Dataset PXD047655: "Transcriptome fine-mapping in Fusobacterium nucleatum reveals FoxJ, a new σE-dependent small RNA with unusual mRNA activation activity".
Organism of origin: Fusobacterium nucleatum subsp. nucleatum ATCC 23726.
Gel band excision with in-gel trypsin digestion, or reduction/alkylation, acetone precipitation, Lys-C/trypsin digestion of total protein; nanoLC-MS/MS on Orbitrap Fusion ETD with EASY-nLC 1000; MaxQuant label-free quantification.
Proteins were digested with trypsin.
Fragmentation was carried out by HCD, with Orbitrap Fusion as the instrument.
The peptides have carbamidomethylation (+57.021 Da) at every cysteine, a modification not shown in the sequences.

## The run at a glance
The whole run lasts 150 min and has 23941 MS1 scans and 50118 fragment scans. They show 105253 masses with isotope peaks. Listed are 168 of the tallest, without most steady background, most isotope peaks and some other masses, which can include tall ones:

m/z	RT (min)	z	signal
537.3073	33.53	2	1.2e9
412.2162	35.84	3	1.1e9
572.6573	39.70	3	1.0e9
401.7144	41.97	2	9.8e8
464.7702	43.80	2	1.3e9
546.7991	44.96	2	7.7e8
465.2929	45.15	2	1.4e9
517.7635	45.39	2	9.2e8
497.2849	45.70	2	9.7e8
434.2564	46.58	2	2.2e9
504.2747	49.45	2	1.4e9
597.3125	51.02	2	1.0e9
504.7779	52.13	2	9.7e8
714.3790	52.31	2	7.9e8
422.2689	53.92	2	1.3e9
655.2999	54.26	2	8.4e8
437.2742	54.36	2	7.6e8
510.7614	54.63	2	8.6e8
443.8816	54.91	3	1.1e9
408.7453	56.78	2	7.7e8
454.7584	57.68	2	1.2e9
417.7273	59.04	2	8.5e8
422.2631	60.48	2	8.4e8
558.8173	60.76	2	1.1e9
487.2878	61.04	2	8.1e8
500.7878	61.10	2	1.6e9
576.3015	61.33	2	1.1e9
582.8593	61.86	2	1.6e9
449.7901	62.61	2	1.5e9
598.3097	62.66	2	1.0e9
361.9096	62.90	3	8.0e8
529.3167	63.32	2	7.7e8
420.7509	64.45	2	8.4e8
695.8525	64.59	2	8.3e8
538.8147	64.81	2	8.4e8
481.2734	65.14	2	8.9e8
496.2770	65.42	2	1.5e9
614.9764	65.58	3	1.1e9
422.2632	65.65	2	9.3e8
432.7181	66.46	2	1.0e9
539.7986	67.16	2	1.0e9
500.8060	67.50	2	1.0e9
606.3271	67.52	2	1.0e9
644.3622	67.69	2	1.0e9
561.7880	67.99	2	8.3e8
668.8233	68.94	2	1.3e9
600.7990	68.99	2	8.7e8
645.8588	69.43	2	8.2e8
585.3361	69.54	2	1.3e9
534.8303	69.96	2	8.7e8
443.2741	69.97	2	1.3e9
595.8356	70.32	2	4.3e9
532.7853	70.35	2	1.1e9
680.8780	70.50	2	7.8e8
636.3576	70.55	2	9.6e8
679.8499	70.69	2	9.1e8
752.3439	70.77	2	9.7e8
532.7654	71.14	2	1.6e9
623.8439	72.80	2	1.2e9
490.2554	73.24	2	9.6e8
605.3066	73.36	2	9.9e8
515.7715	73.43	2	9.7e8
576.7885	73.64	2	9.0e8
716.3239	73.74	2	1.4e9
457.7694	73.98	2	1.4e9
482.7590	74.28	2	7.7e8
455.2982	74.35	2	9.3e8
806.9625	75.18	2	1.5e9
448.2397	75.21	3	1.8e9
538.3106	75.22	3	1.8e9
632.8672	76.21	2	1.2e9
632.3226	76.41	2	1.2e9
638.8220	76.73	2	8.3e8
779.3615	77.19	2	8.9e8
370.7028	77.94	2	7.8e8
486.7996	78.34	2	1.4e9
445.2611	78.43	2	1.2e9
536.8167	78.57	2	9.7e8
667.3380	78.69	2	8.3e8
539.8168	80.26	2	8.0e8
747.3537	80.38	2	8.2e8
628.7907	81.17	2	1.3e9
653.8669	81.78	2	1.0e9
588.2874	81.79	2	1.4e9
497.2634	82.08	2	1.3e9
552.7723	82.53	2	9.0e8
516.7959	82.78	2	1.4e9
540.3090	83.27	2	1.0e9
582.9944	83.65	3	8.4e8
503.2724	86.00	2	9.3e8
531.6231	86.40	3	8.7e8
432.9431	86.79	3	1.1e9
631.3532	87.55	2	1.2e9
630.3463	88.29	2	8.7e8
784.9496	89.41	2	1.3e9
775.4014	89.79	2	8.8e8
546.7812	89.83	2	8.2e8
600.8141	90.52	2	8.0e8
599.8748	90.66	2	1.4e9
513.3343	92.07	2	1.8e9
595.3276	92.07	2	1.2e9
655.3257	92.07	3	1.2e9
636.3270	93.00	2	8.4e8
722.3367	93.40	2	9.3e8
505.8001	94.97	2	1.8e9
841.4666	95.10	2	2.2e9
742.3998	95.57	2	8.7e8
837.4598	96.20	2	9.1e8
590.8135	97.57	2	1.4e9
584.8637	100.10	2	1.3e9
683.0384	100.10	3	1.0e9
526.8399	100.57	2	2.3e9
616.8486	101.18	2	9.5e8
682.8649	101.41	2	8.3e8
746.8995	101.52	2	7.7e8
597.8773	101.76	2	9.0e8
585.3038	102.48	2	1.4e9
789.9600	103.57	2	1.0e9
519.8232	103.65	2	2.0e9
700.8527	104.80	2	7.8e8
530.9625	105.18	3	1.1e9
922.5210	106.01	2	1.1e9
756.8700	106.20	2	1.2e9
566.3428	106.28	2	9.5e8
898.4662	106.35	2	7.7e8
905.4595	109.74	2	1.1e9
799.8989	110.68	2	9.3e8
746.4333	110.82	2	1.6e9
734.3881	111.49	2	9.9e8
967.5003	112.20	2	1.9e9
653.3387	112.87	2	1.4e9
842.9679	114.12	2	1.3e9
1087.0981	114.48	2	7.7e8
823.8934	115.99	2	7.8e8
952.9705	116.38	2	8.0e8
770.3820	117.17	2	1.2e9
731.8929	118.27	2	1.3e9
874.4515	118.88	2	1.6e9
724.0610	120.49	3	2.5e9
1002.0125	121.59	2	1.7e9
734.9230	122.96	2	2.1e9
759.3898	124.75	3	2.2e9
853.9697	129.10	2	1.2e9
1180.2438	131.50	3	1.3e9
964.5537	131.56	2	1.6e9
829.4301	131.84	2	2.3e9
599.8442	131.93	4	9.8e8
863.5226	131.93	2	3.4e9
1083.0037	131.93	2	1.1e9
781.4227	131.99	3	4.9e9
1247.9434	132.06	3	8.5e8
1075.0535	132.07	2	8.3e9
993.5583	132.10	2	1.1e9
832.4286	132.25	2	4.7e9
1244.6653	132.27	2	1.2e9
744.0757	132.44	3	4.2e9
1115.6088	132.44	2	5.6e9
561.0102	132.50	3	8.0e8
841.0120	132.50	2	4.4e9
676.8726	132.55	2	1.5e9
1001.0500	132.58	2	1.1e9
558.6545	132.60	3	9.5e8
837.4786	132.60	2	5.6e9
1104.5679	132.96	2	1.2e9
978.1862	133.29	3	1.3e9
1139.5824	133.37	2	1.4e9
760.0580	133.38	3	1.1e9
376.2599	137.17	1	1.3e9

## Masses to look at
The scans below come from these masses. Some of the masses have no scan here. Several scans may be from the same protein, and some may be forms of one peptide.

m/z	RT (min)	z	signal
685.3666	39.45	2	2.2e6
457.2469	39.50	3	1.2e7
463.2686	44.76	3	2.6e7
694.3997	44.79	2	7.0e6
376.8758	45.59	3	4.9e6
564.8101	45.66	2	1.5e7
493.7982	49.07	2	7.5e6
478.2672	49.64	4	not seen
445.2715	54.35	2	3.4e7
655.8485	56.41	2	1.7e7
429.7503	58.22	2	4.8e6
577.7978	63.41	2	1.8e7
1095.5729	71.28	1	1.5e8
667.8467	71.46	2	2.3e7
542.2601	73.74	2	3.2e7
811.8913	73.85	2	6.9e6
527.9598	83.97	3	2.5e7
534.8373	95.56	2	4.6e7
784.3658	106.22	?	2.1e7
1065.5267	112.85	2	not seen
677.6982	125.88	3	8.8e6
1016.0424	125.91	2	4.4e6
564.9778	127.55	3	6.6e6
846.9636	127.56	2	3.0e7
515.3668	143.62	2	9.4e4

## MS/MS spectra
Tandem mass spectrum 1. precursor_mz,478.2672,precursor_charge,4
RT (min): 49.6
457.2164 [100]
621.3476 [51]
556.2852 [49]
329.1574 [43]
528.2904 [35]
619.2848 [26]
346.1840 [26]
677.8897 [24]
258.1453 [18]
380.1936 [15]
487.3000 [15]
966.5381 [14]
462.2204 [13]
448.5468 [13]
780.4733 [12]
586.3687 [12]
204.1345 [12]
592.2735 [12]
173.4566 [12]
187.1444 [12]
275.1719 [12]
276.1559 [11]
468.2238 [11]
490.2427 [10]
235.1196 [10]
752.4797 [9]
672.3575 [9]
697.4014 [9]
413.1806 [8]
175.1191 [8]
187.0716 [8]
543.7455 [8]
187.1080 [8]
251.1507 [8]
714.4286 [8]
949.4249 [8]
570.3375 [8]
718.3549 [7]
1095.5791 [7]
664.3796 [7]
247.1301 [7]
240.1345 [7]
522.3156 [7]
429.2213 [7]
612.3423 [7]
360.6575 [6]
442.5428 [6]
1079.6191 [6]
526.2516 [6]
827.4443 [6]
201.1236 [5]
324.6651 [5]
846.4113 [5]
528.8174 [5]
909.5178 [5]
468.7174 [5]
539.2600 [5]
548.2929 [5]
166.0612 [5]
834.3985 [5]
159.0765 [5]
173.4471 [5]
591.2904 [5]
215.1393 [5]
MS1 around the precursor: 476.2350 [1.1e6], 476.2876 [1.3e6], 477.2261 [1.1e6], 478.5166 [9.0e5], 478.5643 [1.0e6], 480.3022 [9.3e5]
Top hit: RGDQVLGEVRKPIGEEK (90%)
Ions assigned: 258.1453 (y(2)-H2O), 276.1559 (y(2)), 329.1574 (b(3)), 429.2213 (a(4)), 457.2164 (b(4)), 462.2204 (y(4)), 526.2516 (int. PIGEE), 528.2904 (a(5)), 539.2600 (b(5)-NH3), 556.2852 (b(5)), 612.3423 (y(11)-H2O^2+), 621.3476 (y(11)^2+), 672.3575 (y(6)), 677.8897 (y(12)^2+)
Looks chimeric with: REGFEVQVSKPR (3+, m/z 477.93): 175.1191 (y(1)), 487.3000 (y(4)), 490.2427 (b(4)), 586.3687 (y(5)), 619.2848 (b(5)), 714.4286 (y(6)), 718.3549 (b(6)), 846.4113 (b(7))

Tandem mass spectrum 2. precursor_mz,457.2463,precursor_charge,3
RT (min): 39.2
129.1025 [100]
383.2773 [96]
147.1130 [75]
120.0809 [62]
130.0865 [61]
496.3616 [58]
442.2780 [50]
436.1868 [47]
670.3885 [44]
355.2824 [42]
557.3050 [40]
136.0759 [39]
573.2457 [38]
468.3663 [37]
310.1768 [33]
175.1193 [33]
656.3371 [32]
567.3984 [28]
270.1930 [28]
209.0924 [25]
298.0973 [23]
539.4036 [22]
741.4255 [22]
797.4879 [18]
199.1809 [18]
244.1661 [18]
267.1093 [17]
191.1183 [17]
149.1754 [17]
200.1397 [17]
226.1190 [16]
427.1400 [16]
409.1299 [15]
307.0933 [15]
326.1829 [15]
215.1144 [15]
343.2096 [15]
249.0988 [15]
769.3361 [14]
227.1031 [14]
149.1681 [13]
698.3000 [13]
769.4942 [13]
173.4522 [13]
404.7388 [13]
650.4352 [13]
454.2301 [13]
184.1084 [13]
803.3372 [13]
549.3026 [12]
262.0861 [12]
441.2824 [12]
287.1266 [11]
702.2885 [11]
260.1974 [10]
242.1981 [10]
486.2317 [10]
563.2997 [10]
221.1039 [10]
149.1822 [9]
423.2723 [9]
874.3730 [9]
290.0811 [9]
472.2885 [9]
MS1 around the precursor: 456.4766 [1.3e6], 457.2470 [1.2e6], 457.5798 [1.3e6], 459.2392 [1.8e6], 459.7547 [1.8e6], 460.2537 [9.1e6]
Top hit: RIIIATEHCEK (99%)
Ions assigned: 129.1025 (y(1)-H2O), 130.0865 (y(1)-NH3), 147.1130 (y(1)), 242.1981 (a(2)), 270.1930 (b(2)), 287.1266 (y(4)^2+), 355.2824 (a(3)), 383.2773 (b(3)), 409.1299 (int. EHC-H2O), 427.1400 (int. EHC), 436.1868 (y(3)), 468.3663 (a(4)), 496.3616 (b(4)), 539.4036 (a(5)), 567.3984 (b(5)), 573.2457 (y(4)), 650.4352 (b(6)-H2O), 702.2885 (y(5)), 769.4942 (a(7)), 797.4879 (b(7)), 803.3372 (y(6)), 874.3730 (y(7))

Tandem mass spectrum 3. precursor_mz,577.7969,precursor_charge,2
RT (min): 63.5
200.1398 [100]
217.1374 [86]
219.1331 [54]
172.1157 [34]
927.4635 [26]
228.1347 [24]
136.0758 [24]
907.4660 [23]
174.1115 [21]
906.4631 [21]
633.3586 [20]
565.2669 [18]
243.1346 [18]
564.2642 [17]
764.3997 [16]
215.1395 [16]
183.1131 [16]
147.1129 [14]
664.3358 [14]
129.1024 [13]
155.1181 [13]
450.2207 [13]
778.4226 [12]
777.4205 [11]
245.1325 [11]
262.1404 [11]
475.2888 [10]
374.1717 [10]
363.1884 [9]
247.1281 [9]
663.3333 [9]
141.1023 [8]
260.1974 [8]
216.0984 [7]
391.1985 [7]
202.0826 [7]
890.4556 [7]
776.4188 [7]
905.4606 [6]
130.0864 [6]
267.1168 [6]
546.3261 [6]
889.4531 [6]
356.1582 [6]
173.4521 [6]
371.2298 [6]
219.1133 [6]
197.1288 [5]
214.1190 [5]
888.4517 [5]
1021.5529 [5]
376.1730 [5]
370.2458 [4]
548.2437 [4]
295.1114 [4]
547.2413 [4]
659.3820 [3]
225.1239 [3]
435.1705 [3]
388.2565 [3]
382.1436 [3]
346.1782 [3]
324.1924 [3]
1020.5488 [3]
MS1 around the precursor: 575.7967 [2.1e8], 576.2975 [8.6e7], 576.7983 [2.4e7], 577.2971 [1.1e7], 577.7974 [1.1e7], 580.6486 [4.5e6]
Top hit: NIYMSASQIK (99%)
Ions assigned: 129.1024 (y(1)-H2O), 130.0864 (y(1)-NH3), 136.0758 (Imm-Y), 147.1129 (y(1)), 200.1398 (a(2)), 228.1347 (b(2)), 260.1974 (y(2)), 370.2458 (y(3)-H2O), 371.2298 (y(3)-NH3), 374.1717 (b(3)-NH3), 382.1436 (int. YMS), 388.2565 (y(3)), 391.1985 (b(3)), 475.2888 (y(4)), 546.3261 (y(5)), 633.3586 (y(6)), 764.3997 (y(7)), 927.4635 (y(8))

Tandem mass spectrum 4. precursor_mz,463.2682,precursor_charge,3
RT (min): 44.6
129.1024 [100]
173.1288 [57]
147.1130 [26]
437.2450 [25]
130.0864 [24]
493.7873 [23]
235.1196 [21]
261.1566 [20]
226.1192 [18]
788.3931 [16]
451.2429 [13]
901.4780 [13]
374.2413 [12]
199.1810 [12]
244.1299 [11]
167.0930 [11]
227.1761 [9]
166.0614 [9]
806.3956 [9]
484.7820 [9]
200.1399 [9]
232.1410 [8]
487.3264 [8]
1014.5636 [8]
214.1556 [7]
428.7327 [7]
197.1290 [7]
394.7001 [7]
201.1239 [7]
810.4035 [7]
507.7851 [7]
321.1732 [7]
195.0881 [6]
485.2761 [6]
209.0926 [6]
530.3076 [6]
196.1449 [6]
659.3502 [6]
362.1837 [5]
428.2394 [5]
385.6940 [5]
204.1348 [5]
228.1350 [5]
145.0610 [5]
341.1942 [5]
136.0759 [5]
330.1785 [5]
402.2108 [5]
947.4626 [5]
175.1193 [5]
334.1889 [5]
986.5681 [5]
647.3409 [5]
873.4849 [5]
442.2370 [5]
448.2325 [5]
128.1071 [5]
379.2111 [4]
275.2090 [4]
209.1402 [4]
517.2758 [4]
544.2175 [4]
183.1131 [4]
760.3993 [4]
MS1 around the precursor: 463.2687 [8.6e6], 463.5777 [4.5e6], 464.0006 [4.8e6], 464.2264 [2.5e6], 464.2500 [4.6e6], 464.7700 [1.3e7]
Top hit: SGTRKEELLLNK (99%)
Ions assigned: 129.1024 (y(1)-H2O), 130.0864 (y(1)-NH3), 145.0610 (b(2)), 147.1130 (y(1)), 244.1299 (y(2)-NH3), 261.1566 (y(2)), 321.1732 (b(6)-H2O^2+), 330.1785 (b(6)^2+), 374.2413 (y(3)), 385.6940 (b(7)-H2O^2+), 394.7001 (b(7)^2+), 402.2108 (b(4)), 442.2370 (b(8)-H2O^2+), 451.2429 (b(8)^2+), 487.3264 (y(4)), 507.7851 (b(9)^2+), 530.3076 (b(5)), 659.3502 (b(6)), 760.3993 (a(7)), 788.3931 (b(7)), 873.4849 (a(8)), 901.4780 (b(8)), 986.5681 (a(9)), 1014.5636 (b(9))

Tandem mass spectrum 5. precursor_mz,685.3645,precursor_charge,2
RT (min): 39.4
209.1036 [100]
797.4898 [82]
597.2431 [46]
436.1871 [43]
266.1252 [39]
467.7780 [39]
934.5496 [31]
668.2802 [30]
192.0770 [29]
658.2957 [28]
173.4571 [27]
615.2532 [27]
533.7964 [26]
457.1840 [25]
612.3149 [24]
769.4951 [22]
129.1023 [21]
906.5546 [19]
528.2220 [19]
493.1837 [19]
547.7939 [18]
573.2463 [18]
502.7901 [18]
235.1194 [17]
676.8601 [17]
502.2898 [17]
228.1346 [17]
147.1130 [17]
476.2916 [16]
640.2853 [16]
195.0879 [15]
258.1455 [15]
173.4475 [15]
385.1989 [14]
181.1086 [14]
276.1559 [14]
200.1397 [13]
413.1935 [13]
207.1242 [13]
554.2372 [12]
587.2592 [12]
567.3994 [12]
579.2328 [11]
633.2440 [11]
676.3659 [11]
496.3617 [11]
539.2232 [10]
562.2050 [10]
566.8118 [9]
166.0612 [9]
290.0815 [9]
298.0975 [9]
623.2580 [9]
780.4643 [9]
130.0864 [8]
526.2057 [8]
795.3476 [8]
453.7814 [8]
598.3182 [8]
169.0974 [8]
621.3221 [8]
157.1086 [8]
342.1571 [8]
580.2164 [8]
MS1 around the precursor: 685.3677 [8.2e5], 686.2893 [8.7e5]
The same neutral mass as scan 2, at another charge and at about the same time. The peaks in common include scan 2's b(4), b(5), b(7), y(1), y(3) and y(4).
Top hit: RIIIATEHCEK (99%)
Ions assigned: 129.1023 (y(1)-H2O), 130.0864 (y(1)-NH3), 147.1130 (y(1)), 258.1455 (y(2)-H2O), 276.1559 (y(2)), 436.1871 (y(3)), 467.7780 (b(8)^2+), 496.3617 (b(4)), 547.7939 (b(9)^2+), 567.3994 (b(5)), 573.2463 (y(4)), 598.3182 (y(10)-H2O^2+), 612.3149 (b(10)^2+), 676.3659 (p-H2O^2+), 676.8601 (p-NH3^2+), 769.4951 (a(7)), 780.4643 (b(7)-NH3), 797.4898 (b(7)), 906.5546 (a(8)), 934.5496 (b(8))

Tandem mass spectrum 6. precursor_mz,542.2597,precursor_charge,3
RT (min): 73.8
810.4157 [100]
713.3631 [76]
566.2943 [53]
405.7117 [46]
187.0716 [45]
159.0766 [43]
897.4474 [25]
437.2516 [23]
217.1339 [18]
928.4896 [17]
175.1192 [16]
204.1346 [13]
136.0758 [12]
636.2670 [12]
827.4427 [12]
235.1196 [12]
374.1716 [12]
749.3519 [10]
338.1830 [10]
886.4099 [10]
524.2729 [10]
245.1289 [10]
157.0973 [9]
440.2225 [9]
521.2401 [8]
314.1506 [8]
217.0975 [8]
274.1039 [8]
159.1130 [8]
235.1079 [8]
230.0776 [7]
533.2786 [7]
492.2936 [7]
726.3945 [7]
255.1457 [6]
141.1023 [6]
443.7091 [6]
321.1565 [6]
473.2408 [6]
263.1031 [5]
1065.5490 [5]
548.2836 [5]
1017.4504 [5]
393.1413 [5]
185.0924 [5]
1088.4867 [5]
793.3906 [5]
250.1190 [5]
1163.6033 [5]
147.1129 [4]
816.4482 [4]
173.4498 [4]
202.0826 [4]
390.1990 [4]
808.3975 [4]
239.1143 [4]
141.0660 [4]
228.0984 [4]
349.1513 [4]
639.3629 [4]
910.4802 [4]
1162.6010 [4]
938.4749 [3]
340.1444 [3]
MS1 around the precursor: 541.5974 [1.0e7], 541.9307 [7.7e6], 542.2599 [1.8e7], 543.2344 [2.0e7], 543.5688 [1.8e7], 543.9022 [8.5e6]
Top hit: GGSVCPHTTSFGFIR via the M+2 peak (90%)
Ions assigned: 175.1192 (y(1)), 202.0826 (b(3)), 405.7117 (y(7)-NH3^2+), 492.2936 (y(4)), 524.2729 (y(9)-H2O^2+), 533.2786 (y(9)^2+), 639.3629 (y(5)), 726.3945 (y(6)), 810.4157 (y(7)-NH3), 827.4427 (y(7)), 910.4802 (y(8)-H2O), 928.4896 (y(8)), 1065.5490 (y(9)), 1162.6010 (y(10)), 1163.6033 (y(10) isotope)

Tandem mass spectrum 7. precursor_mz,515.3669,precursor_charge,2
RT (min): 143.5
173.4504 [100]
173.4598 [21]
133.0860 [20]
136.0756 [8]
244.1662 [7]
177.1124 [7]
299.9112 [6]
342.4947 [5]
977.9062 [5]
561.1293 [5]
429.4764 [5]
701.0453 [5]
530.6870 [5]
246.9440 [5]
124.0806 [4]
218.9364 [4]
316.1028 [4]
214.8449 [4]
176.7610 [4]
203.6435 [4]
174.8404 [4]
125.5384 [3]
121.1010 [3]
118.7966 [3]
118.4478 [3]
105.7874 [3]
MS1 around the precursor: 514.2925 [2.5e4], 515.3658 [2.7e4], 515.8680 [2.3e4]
Top hit: no peptide assigned

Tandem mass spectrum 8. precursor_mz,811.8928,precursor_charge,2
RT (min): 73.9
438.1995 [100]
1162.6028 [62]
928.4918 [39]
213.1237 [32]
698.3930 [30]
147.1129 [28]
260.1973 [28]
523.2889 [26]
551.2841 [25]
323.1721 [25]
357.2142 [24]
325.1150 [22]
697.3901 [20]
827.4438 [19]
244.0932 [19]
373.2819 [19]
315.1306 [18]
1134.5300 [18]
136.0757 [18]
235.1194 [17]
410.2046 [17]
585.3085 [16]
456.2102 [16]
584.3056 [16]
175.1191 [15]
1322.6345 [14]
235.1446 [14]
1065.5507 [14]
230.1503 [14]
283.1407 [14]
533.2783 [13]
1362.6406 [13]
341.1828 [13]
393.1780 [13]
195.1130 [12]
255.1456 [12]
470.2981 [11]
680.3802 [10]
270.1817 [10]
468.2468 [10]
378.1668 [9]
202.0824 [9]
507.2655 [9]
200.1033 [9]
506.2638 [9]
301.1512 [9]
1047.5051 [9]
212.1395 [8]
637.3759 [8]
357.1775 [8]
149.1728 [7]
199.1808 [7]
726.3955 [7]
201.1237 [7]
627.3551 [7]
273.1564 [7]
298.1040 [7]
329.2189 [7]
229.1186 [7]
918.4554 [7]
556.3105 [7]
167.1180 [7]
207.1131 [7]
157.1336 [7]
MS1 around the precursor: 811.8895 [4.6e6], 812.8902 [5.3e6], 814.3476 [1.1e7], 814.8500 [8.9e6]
Top hit: GGSVCPHTTSFGFIR (99%)
Ions assigned: 175.1191 (y(1)), 202.0824 (b(3)), 273.1564 (a(4)), 283.1407 (b(4)-H2O), 301.1512 (b(4)), 393.1780 (int. TSFG), 533.2783 (y(9)^2+), 726.3955 (y(6)), 827.4438 (y(7)), 928.4918 (y(8)), 1065.5507 (y(9)), 1162.6028 (y(10)), 1322.6345 (y(11))

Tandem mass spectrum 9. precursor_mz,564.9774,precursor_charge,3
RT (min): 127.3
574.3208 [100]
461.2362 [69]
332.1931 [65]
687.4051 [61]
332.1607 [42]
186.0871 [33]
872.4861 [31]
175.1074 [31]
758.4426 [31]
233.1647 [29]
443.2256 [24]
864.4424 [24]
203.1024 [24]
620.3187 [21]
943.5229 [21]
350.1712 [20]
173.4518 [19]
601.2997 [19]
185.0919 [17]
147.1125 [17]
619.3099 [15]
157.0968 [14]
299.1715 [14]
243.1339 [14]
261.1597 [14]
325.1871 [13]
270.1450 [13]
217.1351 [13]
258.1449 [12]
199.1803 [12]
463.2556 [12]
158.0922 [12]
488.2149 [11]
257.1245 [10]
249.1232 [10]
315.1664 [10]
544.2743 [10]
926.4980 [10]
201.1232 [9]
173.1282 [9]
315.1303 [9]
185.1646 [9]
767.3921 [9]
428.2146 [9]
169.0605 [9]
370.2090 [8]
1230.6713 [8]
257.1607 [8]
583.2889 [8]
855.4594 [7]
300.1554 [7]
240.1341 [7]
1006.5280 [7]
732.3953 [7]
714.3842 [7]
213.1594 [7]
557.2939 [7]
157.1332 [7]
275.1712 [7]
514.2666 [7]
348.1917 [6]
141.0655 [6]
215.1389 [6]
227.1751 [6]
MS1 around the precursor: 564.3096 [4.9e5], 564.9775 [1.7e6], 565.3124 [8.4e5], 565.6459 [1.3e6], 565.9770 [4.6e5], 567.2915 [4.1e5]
Top hit: TTFISSIANALIEGQK (99%)
Ions assigned: 147.1125 (y(1)), 158.0922 (int. AN-CO), 173.1282 (int. IS-CO), 175.1074 (a(2)), 185.0919 (b(2)-H2O), 186.0871 (int. AN), 199.1803 (int. LI-CO), 201.1232 (int. IS), 203.1024 (b(2)), 215.1389 (int. IE-CO), 227.1751 (int. LI), 233.1647 (int. FI-CO), 243.1339 (int. IE), 249.1232 (int. TF), 257.1245 (int. ANA), 257.1607 (y(2)-H2O), 258.1449 (y(2)-NH3), 261.1597 (int. FI), 275.1712 (y(2)), 299.1715 (int. IAN), 300.1554 (int. IEG), 315.1303 (int. EGQ), 315.1664 (y(3)-NH3), 332.1607 (b(3)-H2O), 332.1931 (y(3)), 348.1917 (int. FIS), 350.1712 (b(3)), 370.2090 (int. IANA), 428.2146 (int. IEGQ), 443.2256 (y(4)-H2O), 461.2362 (y(4)), 463.2556 (b(4)), 557.2939 (y(5)-NH3), 574.3208 (y(5)), 619.3099 (b(6)-H2O), 687.4051 (y(6)), 732.3953 (b(7)-H2O), 758.4426 (y(7)), 855.4594 (y(8)-NH3), 872.4861 (y(8)), 926.4980 (y(9)-NH3), 943.5229 (y(9)), 1006.5280 (b(10)), 1230.6713 (y(12))

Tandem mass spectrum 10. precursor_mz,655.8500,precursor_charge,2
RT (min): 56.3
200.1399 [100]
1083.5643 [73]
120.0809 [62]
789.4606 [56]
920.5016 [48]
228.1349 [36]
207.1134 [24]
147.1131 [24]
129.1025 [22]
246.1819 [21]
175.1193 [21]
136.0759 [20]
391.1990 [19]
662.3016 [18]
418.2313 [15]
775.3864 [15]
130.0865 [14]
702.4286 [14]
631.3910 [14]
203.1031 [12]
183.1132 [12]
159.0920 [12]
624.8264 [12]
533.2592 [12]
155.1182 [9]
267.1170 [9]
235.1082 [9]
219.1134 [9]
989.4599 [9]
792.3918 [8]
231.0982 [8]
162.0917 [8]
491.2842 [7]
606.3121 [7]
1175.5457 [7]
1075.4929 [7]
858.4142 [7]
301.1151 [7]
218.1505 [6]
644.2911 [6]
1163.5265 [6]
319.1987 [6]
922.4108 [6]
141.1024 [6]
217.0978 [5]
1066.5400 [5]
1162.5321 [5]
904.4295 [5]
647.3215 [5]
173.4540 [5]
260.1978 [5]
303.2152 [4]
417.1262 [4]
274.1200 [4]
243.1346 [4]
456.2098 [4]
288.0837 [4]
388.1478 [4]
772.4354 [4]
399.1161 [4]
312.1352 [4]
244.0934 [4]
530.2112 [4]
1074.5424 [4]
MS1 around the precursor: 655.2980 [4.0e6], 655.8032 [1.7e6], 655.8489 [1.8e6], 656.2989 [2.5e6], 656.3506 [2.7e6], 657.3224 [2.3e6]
Against scan 3, this peptide measures about 156.11 Da heavier. Recurring here: scan 3's b(2) and b(3). Shifted by that mass: scan 3's y(1) to 303.2152 (y(2) here), y(4) to 631.3910 (y(5) here), y(5) to 702.4286 (y(6) here), y(6) to 789.4606 (y(7) here), y(7) to 920.5016 (y(8) here).
Top hit: NIYMSASQIKR (99%)
Ions assigned: 136.0759 (Imm-Y), 175.1193 (y(1)), 200.1399 (a(2)), 228.1349 (b(2)), 303.2152 (y(2)), 391.1990 (b(3)), 631.3910 (y(5)), 662.3016 (b(6)-H2O), 702.4286 (y(6)), 772.4354 (y(7)-NH3), 789.4606 (y(7)), 920.5016 (y(8)), 1066.5400 (y(9)-NH3), 1083.5643 (y(9))
Looks chimeric with: FSGNEIEDGDVK (2+, m/z 655.30): 147.1131 (y(1)), 235.1082 (b(2)), 246.1819 (y(2)), 418.2313 (y(4)), 533.2592 (y(5)), 775.3864 (y(7)), 904.4295 (y(8)), 1075.4929 (y(10)), 1162.5321 (y(11))

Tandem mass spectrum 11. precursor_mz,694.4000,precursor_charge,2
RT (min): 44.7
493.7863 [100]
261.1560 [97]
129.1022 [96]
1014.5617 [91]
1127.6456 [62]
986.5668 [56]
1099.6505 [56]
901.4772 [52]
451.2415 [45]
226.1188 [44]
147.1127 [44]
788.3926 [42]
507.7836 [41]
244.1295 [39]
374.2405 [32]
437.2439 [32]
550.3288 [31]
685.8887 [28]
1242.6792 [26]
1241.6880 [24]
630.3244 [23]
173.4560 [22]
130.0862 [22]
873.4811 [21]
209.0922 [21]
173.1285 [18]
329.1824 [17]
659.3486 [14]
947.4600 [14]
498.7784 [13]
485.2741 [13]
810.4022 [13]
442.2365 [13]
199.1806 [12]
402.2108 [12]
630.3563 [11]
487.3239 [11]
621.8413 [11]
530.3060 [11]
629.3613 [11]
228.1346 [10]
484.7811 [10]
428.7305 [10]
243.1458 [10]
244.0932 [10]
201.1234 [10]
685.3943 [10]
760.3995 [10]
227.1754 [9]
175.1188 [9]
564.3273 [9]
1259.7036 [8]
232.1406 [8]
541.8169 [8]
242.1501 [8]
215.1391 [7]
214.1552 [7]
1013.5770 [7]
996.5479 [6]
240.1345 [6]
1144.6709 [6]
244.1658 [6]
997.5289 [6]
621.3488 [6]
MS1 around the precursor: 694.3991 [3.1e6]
The same neutral mass as scan 4, in a different charge state and at about the same time. Shared peaks include that scan's b(8), b(8)^2+, b(9), b(9)^2+, y(1), y(2), y(3) and y(4).
Top hit: SGTRKEELLLNK (99%)
Ions assigned: 129.1022 (y(1)-H2O), 130.0862 (y(1)-NH3), 147.1127 (y(1)), 199.1806 (int. LL-CO), 227.1754 (int. LL), 228.1346 (int. LN), 243.1458 (y(2)-H2O), 244.1295 (y(2)-NH3), 261.1560 (y(2)), 374.2405 (y(3)), 402.2108 (b(4)), 442.2365 (b(8)-H2O^2+), 451.2415 (b(8)^2+), 487.3239 (y(4)), 498.7784 (b(9)-H2O^2+), 507.7836 (b(9)^2+), 530.3060 (b(5)), 564.3273 (b(10)^2+), 621.3488 (b(11)^2+), 659.3486 (b(6)), 685.3943 (p-H2O^2+), 685.8887 (p-NH3^2+), 760.3995 (a(7)), 788.3926 (b(7)), 873.4811 (a(8)), 901.4772 (b(8)), 986.5668 (a(9)), 996.5479 (b(9)-H2O), 997.5289 (b(9)-NH3), 1014.5617 (b(9)), 1099.6505 (a(10)), 1127.6456 (b(10)), 1241.6880 (b(11))

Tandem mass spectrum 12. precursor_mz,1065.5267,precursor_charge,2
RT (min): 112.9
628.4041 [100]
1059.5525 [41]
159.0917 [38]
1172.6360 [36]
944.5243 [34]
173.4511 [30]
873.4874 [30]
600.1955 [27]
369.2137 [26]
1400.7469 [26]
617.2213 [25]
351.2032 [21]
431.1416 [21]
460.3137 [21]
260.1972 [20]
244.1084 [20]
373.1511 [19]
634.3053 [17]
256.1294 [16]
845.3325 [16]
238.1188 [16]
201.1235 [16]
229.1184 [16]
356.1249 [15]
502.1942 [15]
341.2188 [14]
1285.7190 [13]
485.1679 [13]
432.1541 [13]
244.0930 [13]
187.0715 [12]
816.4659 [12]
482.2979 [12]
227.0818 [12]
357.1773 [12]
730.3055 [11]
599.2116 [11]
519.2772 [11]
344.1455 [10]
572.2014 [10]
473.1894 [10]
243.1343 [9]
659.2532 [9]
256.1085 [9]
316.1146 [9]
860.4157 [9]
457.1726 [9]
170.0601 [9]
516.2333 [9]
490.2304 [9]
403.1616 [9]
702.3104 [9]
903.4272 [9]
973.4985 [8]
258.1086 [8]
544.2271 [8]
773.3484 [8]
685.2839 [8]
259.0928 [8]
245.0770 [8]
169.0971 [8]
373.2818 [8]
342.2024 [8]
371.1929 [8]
Top hit: WGEEDIDIIDAGGMPASIIK (99%)
Ions assigned: 159.0917 (Imm-W), 169.0971 (int. PA), 187.0715 (int. GE), 201.1235 (int. SI), 229.1184 (int. DI), 238.1188 (int. PAS-H2O), 244.0930 (int. DAG), 244.1084 (b(2)), 245.0770 (int. ED), 256.1294 (int. PAS), 259.0928 (int. EE), 260.1972 (y(2)), 316.1146 (int. GEE), 342.2024 (int. IDI), 344.1455 (int. DID), 357.1773 (int. IDAG), 369.2137 (int. PASI), 373.1511 (b(3)), 373.2818 (y(3)), 431.1416 (int. GEED), 460.3137 (y(4)), 473.1894 (int. EDID), 482.2979 (int. PASII), 502.1942 (b(4)), 599.2116 (b(5)-H2O), 617.2213 (b(5)), 628.4041 (y(6)), 702.3104 (a(6)), 730.3055 (b(6)), 816.4659 (y(8)), 845.3325 (b(7)), 873.4874 (y(9)), 944.5243 (y(10)), 1059.5525 (y(11)), 1172.6360 (y(12)), 1285.7190 (y(13)), 1400.7469 (y(14))

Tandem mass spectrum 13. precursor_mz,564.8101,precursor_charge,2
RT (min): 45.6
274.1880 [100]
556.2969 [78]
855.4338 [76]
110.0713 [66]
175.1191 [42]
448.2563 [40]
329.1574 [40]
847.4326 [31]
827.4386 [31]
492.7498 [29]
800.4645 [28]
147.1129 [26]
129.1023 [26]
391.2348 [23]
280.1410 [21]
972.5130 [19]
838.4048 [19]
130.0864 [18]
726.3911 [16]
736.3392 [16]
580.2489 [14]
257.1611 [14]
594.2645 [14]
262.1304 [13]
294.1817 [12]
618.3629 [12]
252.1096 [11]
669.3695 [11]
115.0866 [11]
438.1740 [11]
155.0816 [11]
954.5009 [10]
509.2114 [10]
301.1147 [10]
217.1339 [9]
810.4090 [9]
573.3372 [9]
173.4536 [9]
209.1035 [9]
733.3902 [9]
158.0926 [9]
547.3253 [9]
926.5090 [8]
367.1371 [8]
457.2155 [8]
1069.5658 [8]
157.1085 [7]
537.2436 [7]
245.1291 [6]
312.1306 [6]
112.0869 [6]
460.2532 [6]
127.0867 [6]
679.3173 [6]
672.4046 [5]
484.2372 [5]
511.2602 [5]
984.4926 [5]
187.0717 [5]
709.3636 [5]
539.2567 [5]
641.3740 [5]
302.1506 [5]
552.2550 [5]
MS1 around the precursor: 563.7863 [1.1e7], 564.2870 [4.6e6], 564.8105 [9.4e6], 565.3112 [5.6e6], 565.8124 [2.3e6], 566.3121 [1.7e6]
Top hit: RGDQVLGEVR (99%)
Ions assigned: 112.0869 (Imm-R-NH3), 157.1085 (y(1)-H2O), 158.0926 (y(1)-NH3), 175.1191 (y(1)), 187.0717 (int. GE), 257.1611 (y(2)-NH3), 274.1880 (y(2)), 301.1147 (int. GDQ), 312.1306 (b(3)-NH3), 329.1574 (b(3)), 457.2155 (b(4)), 460.2532 (y(4)), 539.2567 (b(5)-NH3), 556.2969 (p-NH3^2+), 573.3372 (y(5)), 641.3740 (a(6)), 669.3695 (b(6)), 672.4046 (y(6)), 709.3636 (b(7)-NH3), 726.3911 (b(7)), 800.4645 (y(7)), 827.4386 (a(8)), 838.4048 (b(8)-NH3), 855.4338 (b(8)), 926.5090 (a(9)), 954.5009 (b(9)), 972.5130 (y(9))
Looks chimeric with: AAHNDAVGPFK (2+, m/z 563.79): 147.1129 (y(1)), 280.1410 (b(3)), 294.1817 (y(2)), 391.2348 (y(3)), 448.2563 (y(4)), 509.2114 (b(5)), 547.3253 (y(5)), 580.2489 (b(6)), 618.3629 (y(6)), 679.3173 (b(7)), 733.3902 (y(7)), 736.3392 (b(8)), 847.4326 (y(8)), 984.4926 (y(9))

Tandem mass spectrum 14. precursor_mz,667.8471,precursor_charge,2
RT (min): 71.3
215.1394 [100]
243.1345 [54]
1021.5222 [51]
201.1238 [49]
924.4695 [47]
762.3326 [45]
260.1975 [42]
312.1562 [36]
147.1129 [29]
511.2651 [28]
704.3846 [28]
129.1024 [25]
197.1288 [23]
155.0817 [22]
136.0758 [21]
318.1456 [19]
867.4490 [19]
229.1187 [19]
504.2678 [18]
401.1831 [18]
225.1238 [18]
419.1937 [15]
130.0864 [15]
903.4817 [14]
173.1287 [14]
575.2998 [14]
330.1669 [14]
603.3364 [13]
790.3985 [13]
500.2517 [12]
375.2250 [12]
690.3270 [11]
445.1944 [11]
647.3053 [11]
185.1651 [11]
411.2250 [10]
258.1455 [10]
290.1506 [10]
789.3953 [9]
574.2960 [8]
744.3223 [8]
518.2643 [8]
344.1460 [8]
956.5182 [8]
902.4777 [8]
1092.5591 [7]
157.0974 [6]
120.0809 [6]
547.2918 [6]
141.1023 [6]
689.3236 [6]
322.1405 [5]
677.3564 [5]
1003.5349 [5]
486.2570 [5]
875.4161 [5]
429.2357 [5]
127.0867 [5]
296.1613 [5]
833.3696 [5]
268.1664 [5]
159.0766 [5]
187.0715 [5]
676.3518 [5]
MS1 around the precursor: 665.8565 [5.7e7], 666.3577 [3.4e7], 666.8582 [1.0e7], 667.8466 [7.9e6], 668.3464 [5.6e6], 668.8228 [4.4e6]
Top hit: ELAPGYTVEDIK (99%)
Ions assigned: 127.0867 (int. PG-CO), 129.1024 (y(1)-H2O), 130.0864 (y(1)-NH3), 136.0758 (Imm-Y), 147.1129 (y(1)), 155.0817 (int. PG), 173.1287 (int. TV-CO), 201.1238 (int. TV), 215.1394 (a(2)), 225.1238 (b(2)-H2O), 229.1187 (int. VE), 243.1345 (b(2)), 260.1975 (y(2)), 296.1613 (b(3)-H2O), 312.1562 (int. TVE-H2O), 318.1456 (int. PGY), 322.1405 (int. GYT), 330.1669 (int. TVE), 344.1460 (int. VED), 375.2250 (y(3)), 411.2250 (b(4)), 419.1937 (int. PGYT), 445.1944 (int. TVED), 486.2570 (y(4)-H2O), 504.2678 (y(4)), 511.2651 (y(9)^2+), 518.2643 (int. PGYTV), 603.3364 (y(5)), 647.3053 (int. PGYTVE), 704.3846 (y(6)), 867.4490 (y(7)), 924.4695 (y(8)), 1021.5222 (y(9)), 1092.5591 (y(10))

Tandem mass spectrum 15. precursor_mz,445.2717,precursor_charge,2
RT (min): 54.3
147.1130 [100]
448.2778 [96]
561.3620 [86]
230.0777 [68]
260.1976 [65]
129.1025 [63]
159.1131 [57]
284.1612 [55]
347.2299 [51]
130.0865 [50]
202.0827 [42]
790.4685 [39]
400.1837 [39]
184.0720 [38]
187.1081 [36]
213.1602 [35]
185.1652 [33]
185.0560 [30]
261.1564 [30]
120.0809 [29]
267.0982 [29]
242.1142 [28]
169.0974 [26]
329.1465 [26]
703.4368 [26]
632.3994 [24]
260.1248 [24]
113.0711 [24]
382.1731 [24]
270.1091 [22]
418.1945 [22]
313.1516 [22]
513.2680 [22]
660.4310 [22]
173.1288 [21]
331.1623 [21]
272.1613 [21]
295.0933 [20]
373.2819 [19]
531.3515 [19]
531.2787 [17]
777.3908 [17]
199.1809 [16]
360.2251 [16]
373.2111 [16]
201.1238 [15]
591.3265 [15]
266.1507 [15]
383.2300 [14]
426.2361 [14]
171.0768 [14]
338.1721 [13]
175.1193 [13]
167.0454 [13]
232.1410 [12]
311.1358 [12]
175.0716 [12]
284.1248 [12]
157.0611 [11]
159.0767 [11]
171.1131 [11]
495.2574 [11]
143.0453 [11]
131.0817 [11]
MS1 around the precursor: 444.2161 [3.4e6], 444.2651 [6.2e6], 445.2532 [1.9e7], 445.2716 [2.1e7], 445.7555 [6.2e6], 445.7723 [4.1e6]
Top hit: VSATSALIK (98%)
Ions assigned: 129.1025 (y(1)-H2O), 130.0865 (y(1)-NH3), 147.1130 (y(1)), 159.1131 (a(2)), 169.0974 (b(2)-H2O), 187.1081 (b(2)), 242.1142 (int. SAT-H2O), 260.1248 (int. SAT), 260.1976 (y(2)), 272.1613 (int. SAL), 331.1623 (int. ATSA), 373.2111 (int. TSAL), 373.2819 (y(3)), 531.3515 (y(5)), 632.3994 (y(6)), 703.4368 (y(7)), 790.4685 (y(8))
Looks chimeric with: NDVITSIK (2+, m/z 445.25): 230.0777 (b(2)), 329.1465 (b(3)), 347.2299 (y(3)), 448.2778 (y(4)), 561.3620 (y(5)), 660.4310 (y(6))

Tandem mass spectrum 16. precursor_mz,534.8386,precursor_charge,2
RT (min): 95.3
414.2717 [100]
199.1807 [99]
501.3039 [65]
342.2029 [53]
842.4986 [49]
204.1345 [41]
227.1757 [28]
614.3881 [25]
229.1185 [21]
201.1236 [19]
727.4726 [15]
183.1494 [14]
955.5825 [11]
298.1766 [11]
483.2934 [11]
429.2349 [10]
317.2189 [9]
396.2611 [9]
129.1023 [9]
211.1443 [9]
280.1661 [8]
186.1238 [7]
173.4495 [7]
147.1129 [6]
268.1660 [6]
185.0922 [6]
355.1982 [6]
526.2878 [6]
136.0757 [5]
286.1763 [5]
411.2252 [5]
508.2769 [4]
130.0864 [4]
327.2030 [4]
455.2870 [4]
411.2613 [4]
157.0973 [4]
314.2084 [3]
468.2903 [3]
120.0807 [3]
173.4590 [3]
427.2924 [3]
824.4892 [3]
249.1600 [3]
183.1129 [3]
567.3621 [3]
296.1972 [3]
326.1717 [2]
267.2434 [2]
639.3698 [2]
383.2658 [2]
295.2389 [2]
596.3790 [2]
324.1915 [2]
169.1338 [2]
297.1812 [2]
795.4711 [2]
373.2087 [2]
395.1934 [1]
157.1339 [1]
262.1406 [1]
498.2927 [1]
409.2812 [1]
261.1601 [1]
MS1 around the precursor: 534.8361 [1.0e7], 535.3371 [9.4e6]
Top hit: ILDLISPIGK (99%)
Ions assigned: 129.1023 (y(1)-H2O), 130.0864 (y(1)-NH3), 147.1129 (y(1)), 157.0973 (int. SP-CO), 183.1129 (int. IS-H2O), 183.1494 (int. PI-CO), 185.0922 (int. SP), 186.1238 (y(2)-H2O), 199.1807 (a(2)), 201.1236 (int. IS), 204.1345 (y(2)), 211.1443 (int. PI), 227.1757 (b(2)), 229.1185 (int. LD), 268.1660 (int. PIG), 280.1661 (int. ISP-H2O), 298.1766 (int. ISP), 314.2084 (a(3)), 317.2189 (y(3)), 324.1915 (b(3)-H2O), 342.2029 (b(3)), 355.1982 (int. SPIG), 396.2611 (y(4)-H2O), 411.2613 (int. LISP), 414.2717 (y(4)), 427.2924 (a(4)), 429.2349 (int. DLIS), 455.2870 (b(4)), 483.2934 (y(5)-H2O), 501.3039 (y(5)), 596.3790 (y(6)-H2O), 614.3881 (y(6)), 727.4726 (y(7)), 824.4892 (y(8)-H2O), 842.4986 (y(8)), 955.5825 (y(9))

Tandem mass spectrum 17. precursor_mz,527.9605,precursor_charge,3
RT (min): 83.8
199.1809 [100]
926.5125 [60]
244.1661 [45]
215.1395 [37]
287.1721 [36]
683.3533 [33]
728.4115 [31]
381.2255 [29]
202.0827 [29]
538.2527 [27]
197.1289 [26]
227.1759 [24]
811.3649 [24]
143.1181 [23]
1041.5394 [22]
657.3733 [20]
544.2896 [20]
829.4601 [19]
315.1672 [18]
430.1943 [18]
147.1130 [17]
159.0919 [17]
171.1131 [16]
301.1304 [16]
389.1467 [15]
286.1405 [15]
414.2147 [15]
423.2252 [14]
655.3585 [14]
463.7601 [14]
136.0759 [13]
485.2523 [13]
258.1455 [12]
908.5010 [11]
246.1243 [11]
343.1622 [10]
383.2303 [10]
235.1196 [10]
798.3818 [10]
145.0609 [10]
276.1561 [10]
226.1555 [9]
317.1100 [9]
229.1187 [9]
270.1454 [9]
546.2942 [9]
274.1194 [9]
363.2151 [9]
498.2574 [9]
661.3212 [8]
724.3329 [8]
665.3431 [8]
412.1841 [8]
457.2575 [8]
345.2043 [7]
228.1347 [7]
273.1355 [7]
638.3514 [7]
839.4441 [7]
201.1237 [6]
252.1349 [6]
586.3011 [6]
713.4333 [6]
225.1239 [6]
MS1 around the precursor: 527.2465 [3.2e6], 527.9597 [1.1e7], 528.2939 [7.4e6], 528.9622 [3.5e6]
Top hit: LLSGGIDPTALYHPK (99%)
Ions assigned: 136.0759 (Imm-Y), 147.1130 (y(1)), 199.1809 (a(2)), 202.0827 (int. SGG), 226.1555 (y(2)-H2O), 227.1759 (b(2)), 228.1347 (int. GGI), 244.1661 (y(2)), 252.1349 (int. PTA-H2O), 258.1455 (int. LSG), 270.1454 (int. PTA), 286.1405 (int. GID), 315.1672 (int. LSGG), 343.1622 (int. GGID), 363.2151 (y(3)-H2O), 381.2255 (y(3)), 383.2303 (int. PTAL), 414.2147 (int. LYH), 463.7601 (y(8)^2+), 485.2523 (int. ALYH), 544.2896 (y(4)), 546.2942 (int. PTALY), 638.3514 (b(7)-H2O), 657.3733 (y(5)), 683.3533 (int. PTALYH), 728.4115 (y(6)), 829.4601 (y(7)), 908.5010 (y(8)-H2O), 926.5125 (y(8)), 1041.5394 (y(9))

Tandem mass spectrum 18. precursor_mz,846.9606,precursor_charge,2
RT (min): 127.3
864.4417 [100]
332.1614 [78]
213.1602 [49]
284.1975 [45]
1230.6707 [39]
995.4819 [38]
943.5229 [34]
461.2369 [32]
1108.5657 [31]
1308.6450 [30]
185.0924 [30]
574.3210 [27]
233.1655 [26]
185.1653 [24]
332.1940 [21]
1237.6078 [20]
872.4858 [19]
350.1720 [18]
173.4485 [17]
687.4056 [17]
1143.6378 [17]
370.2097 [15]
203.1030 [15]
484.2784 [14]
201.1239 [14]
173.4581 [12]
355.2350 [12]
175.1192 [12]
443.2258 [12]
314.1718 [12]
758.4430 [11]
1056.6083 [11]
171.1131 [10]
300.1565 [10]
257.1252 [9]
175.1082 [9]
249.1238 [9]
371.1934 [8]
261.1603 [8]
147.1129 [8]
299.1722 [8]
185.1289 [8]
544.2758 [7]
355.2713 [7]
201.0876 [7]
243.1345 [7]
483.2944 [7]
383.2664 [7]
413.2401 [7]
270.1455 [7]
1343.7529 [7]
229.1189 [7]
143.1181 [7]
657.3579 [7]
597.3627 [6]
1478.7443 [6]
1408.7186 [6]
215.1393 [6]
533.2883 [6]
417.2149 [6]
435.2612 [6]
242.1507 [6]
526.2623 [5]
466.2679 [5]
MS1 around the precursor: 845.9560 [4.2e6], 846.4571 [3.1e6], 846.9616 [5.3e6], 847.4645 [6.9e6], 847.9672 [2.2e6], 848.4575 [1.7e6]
The same neutral mass as scan 9, at another charge and at about the same time. The peaks in common include scan 9's y(3), y(4), y(5), y(6), y(7), y(8), y(9) and y(12).
Top hit: TTFISSIANALIEGQK (99%)
Ions assigned: 147.1129 (y(1)), 175.1082 (a(2)), 185.0924 (b(2)-H2O), 203.1030 (b(2)), 257.1252 (int. ANA), 299.1722 (int. IAN), 300.1565 (int. IEG), 332.1614 (b(3)-H2O), 332.1940 (y(3)), 350.1720 (b(3)), 370.2097 (int. IANA), 413.2401 (int. LIEG), 443.2258 (y(4)-H2O), 461.2369 (y(4)), 574.3210 (y(5)), 687.4056 (y(6)), 758.4430 (y(7)), 872.4858 (y(8)), 943.5229 (y(9)), 1056.6083 (y(10)), 1143.6378 (y(11)), 1230.6707 (y(12)), 1343.7529 (y(13))

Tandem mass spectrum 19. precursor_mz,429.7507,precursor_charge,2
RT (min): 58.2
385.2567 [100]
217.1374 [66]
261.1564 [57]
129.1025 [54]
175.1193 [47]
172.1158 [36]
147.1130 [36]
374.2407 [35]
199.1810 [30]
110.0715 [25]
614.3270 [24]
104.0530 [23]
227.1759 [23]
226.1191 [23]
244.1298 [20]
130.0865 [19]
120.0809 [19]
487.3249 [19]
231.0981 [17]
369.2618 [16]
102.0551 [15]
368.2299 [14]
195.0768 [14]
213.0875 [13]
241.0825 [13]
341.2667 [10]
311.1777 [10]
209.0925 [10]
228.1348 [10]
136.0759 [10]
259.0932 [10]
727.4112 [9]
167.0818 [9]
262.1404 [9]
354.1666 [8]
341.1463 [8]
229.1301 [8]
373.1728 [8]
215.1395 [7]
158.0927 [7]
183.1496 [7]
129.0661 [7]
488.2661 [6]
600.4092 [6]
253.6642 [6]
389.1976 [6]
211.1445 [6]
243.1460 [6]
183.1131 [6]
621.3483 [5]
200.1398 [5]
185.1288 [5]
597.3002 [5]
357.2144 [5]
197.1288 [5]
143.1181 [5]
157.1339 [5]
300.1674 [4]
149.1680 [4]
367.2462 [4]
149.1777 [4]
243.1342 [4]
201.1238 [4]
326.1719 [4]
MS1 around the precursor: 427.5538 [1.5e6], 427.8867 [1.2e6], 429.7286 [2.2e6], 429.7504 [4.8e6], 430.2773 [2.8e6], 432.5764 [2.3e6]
Relative to scan 4, the neutral mass is about 529.30 Da lighter. Recurring here: scan 4's y(1), y(2), y(3) and y(4). Moved by the same mass: that scan's b(7) to 259.0932 (b(2) here).
Top hit: EELLLNK (99%)
Ions assigned: 102.0551 (a(1)), 129.1025 (y(1)-H2O), 130.0865 (y(1)-NH3), 147.1130 (y(1)), 231.0981 (a(2)), 241.0825 (b(2)-H2O), 243.1460 (y(2)-H2O), 244.1298 (y(2)-NH3), 259.0932 (b(2)), 261.1564 (y(2)), 354.1666 (b(3)-H2O), 357.2144 (y(3)-NH3), 374.2407 (y(3)), 487.3249 (y(4)), 600.4092 (y(5))

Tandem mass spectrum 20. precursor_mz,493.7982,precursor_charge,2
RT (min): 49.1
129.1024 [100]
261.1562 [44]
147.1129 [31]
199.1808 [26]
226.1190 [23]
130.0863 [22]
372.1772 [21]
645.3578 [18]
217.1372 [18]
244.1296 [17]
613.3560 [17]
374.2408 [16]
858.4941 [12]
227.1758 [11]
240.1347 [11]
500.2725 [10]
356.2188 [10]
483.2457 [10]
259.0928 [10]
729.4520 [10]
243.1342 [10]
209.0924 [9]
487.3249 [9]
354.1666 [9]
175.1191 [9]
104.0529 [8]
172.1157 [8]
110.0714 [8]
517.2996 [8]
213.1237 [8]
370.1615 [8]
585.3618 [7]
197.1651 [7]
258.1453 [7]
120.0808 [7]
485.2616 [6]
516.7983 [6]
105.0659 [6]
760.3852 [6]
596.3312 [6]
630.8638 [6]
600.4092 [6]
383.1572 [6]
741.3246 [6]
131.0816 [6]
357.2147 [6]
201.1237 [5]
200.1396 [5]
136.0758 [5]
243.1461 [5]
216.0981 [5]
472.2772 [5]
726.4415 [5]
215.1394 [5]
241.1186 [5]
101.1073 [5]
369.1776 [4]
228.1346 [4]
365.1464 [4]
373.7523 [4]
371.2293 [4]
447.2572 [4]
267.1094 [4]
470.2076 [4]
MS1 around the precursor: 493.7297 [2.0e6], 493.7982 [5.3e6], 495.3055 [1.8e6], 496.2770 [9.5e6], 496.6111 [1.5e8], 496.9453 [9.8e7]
Against scan 19, the neutral mass is about 128.10 Da heavier. Recurring here: scan 19's y(1), y(2), y(3), y(4) and y(5).
Top hit: KEELLLNK (95%)
Ions assigned: 101.1073 (a(1)), 129.1024 (y(1)-H2O), 130.0863 (y(1)-NH3), 147.1129 (y(1)), 240.1347 (b(2)-H2O), 241.1186 (b(2)-NH3), 243.1461 (y(2)-H2O), 244.1296 (y(2)-NH3), 258.1453 (b(2)), 261.1562 (y(2)), 354.1666 (int. EEL-H2O), 356.2188 (int. ELL), 357.2147 (y(3)-NH3), 369.1776 (b(3)-H2O), 370.1615 (b(3)-NH3), 372.1772 (int. EEL), 374.2408 (y(3)), 472.2772 (a(4)), 483.2457 (b(4)-NH3), 485.2616 (int. EELL), 487.3249 (y(4)), 500.2725 (b(4)), 585.3618 (a(5)), 596.3312 (b(5)-NH3), 600.4092 (y(5)), 613.3560 (b(5)), 726.4415 (b(6)), 729.4520 (y(6)), 858.4941 (y(7))

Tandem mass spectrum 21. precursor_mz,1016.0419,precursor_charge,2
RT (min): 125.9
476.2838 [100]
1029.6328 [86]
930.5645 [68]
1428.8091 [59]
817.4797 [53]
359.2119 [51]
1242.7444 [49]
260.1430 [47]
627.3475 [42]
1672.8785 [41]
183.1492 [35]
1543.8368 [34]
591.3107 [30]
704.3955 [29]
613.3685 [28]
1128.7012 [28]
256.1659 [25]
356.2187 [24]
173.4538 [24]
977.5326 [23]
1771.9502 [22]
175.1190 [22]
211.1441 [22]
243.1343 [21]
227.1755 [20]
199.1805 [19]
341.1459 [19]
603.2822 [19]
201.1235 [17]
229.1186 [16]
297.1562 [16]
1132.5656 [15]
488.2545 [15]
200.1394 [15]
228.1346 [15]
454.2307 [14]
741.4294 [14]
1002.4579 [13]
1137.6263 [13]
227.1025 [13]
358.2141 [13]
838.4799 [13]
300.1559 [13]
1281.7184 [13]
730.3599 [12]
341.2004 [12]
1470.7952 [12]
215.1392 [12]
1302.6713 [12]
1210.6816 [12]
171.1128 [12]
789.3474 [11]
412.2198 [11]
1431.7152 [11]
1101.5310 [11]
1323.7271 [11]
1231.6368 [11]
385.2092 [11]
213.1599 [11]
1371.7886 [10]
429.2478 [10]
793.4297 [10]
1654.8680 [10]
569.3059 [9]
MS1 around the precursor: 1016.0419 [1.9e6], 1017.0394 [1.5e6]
Top hit: MKVEDGENVVILLDSLTR (99%)
Ions assigned: 175.1190 (y(1)), 199.1805 (int. IL-CO), 201.1235 (int. SL), 213.1599 (int. VI), 215.1392 (int. LT), 227.1755 (int. IL), 229.1186 (int. VE), 260.1430 (b(2)), 341.2004 (b(3)-H2O), 359.2119 (b(3)), 476.2838 (y(4)), 488.2545 (b(4)), 591.3107 (y(5)), 603.2822 (b(5)), 613.3685 (y(11)-NH3^2+), 704.3955 (y(6)), 789.3474 (b(7)), 817.4797 (y(7)), 930.5645 (y(8)), 1002.4579 (b(9)), 1029.6328 (y(9)), 1101.5310 (b(10)), 1128.7012 (y(10)), 1242.7444 (y(11)), 1371.7886 (y(12)), 1428.8091 (y(13)), 1543.8368 (y(14)), 1654.8680 (y(15)-H2O), 1672.8785 (y(15)), 1771.9502 (y(16))

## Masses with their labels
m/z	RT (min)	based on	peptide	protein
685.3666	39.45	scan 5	RIIIATEHCEK	dxnH
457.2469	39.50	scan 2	RIIIATEHCEK	dxnH
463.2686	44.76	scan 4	SGTRKEELLLNK	rho
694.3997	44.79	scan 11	SGTRKEELLLNK	rho
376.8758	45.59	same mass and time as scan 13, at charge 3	RGDQVLGEVR	rho
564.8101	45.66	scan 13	RGDQVLGEVR	rho
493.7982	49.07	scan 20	KEELLLNK	rho
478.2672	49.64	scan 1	RGDQVLGEVRKPIGEEK	rho
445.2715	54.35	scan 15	VSATSALIK	rho
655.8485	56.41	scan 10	NIYMSASQIKR	rho
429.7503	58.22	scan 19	EELLLNK	rho
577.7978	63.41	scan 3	NIYMSASQIK	rho
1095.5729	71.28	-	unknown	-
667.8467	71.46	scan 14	ELAPGYTVEDIK	dxnH
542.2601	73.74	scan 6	GGSVCPHTTSFGFIR via the M+2 peak	dxnH
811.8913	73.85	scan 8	GGSVCPHTTSFGFIR	dxnH
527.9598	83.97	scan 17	LLSGGIDPTALYHPK	rho
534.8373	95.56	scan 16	ILDLISPIGK	rho
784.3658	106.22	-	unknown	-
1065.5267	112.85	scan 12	WGEEDIDIIDAGGMPASIIK	dxnH
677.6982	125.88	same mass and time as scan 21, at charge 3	MKVEDGENVVILLDSLTR	rho
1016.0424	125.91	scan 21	MKVEDGENVVILLDSLTR	rho
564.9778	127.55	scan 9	TTFISSIANALIEGQK	rho
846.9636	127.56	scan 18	TTFISSIANALIEGQK	rho
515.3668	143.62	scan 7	unknown	-

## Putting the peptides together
- Scans 1, 3, 4, 9, 10, 11, 13, 15, 16, 17, 18, 19, 20 and 21: 12 peptides of Transcription termination factor Rho (rho, Q8RG42). These scans cover residues 70-80, 85-101, 150-159, 174-189, 242-259, 274-288, 353-364 and 384-392 of its 413 residues.
- Scans 2, 5, 6, 8, 12 and 14: 4 peptides of 3-oxoacid CoA-transferase, B subunit (dxnH, D5RDY6). These scans cover residues 61-95, 140-150 and 191-202 of its 219 residues.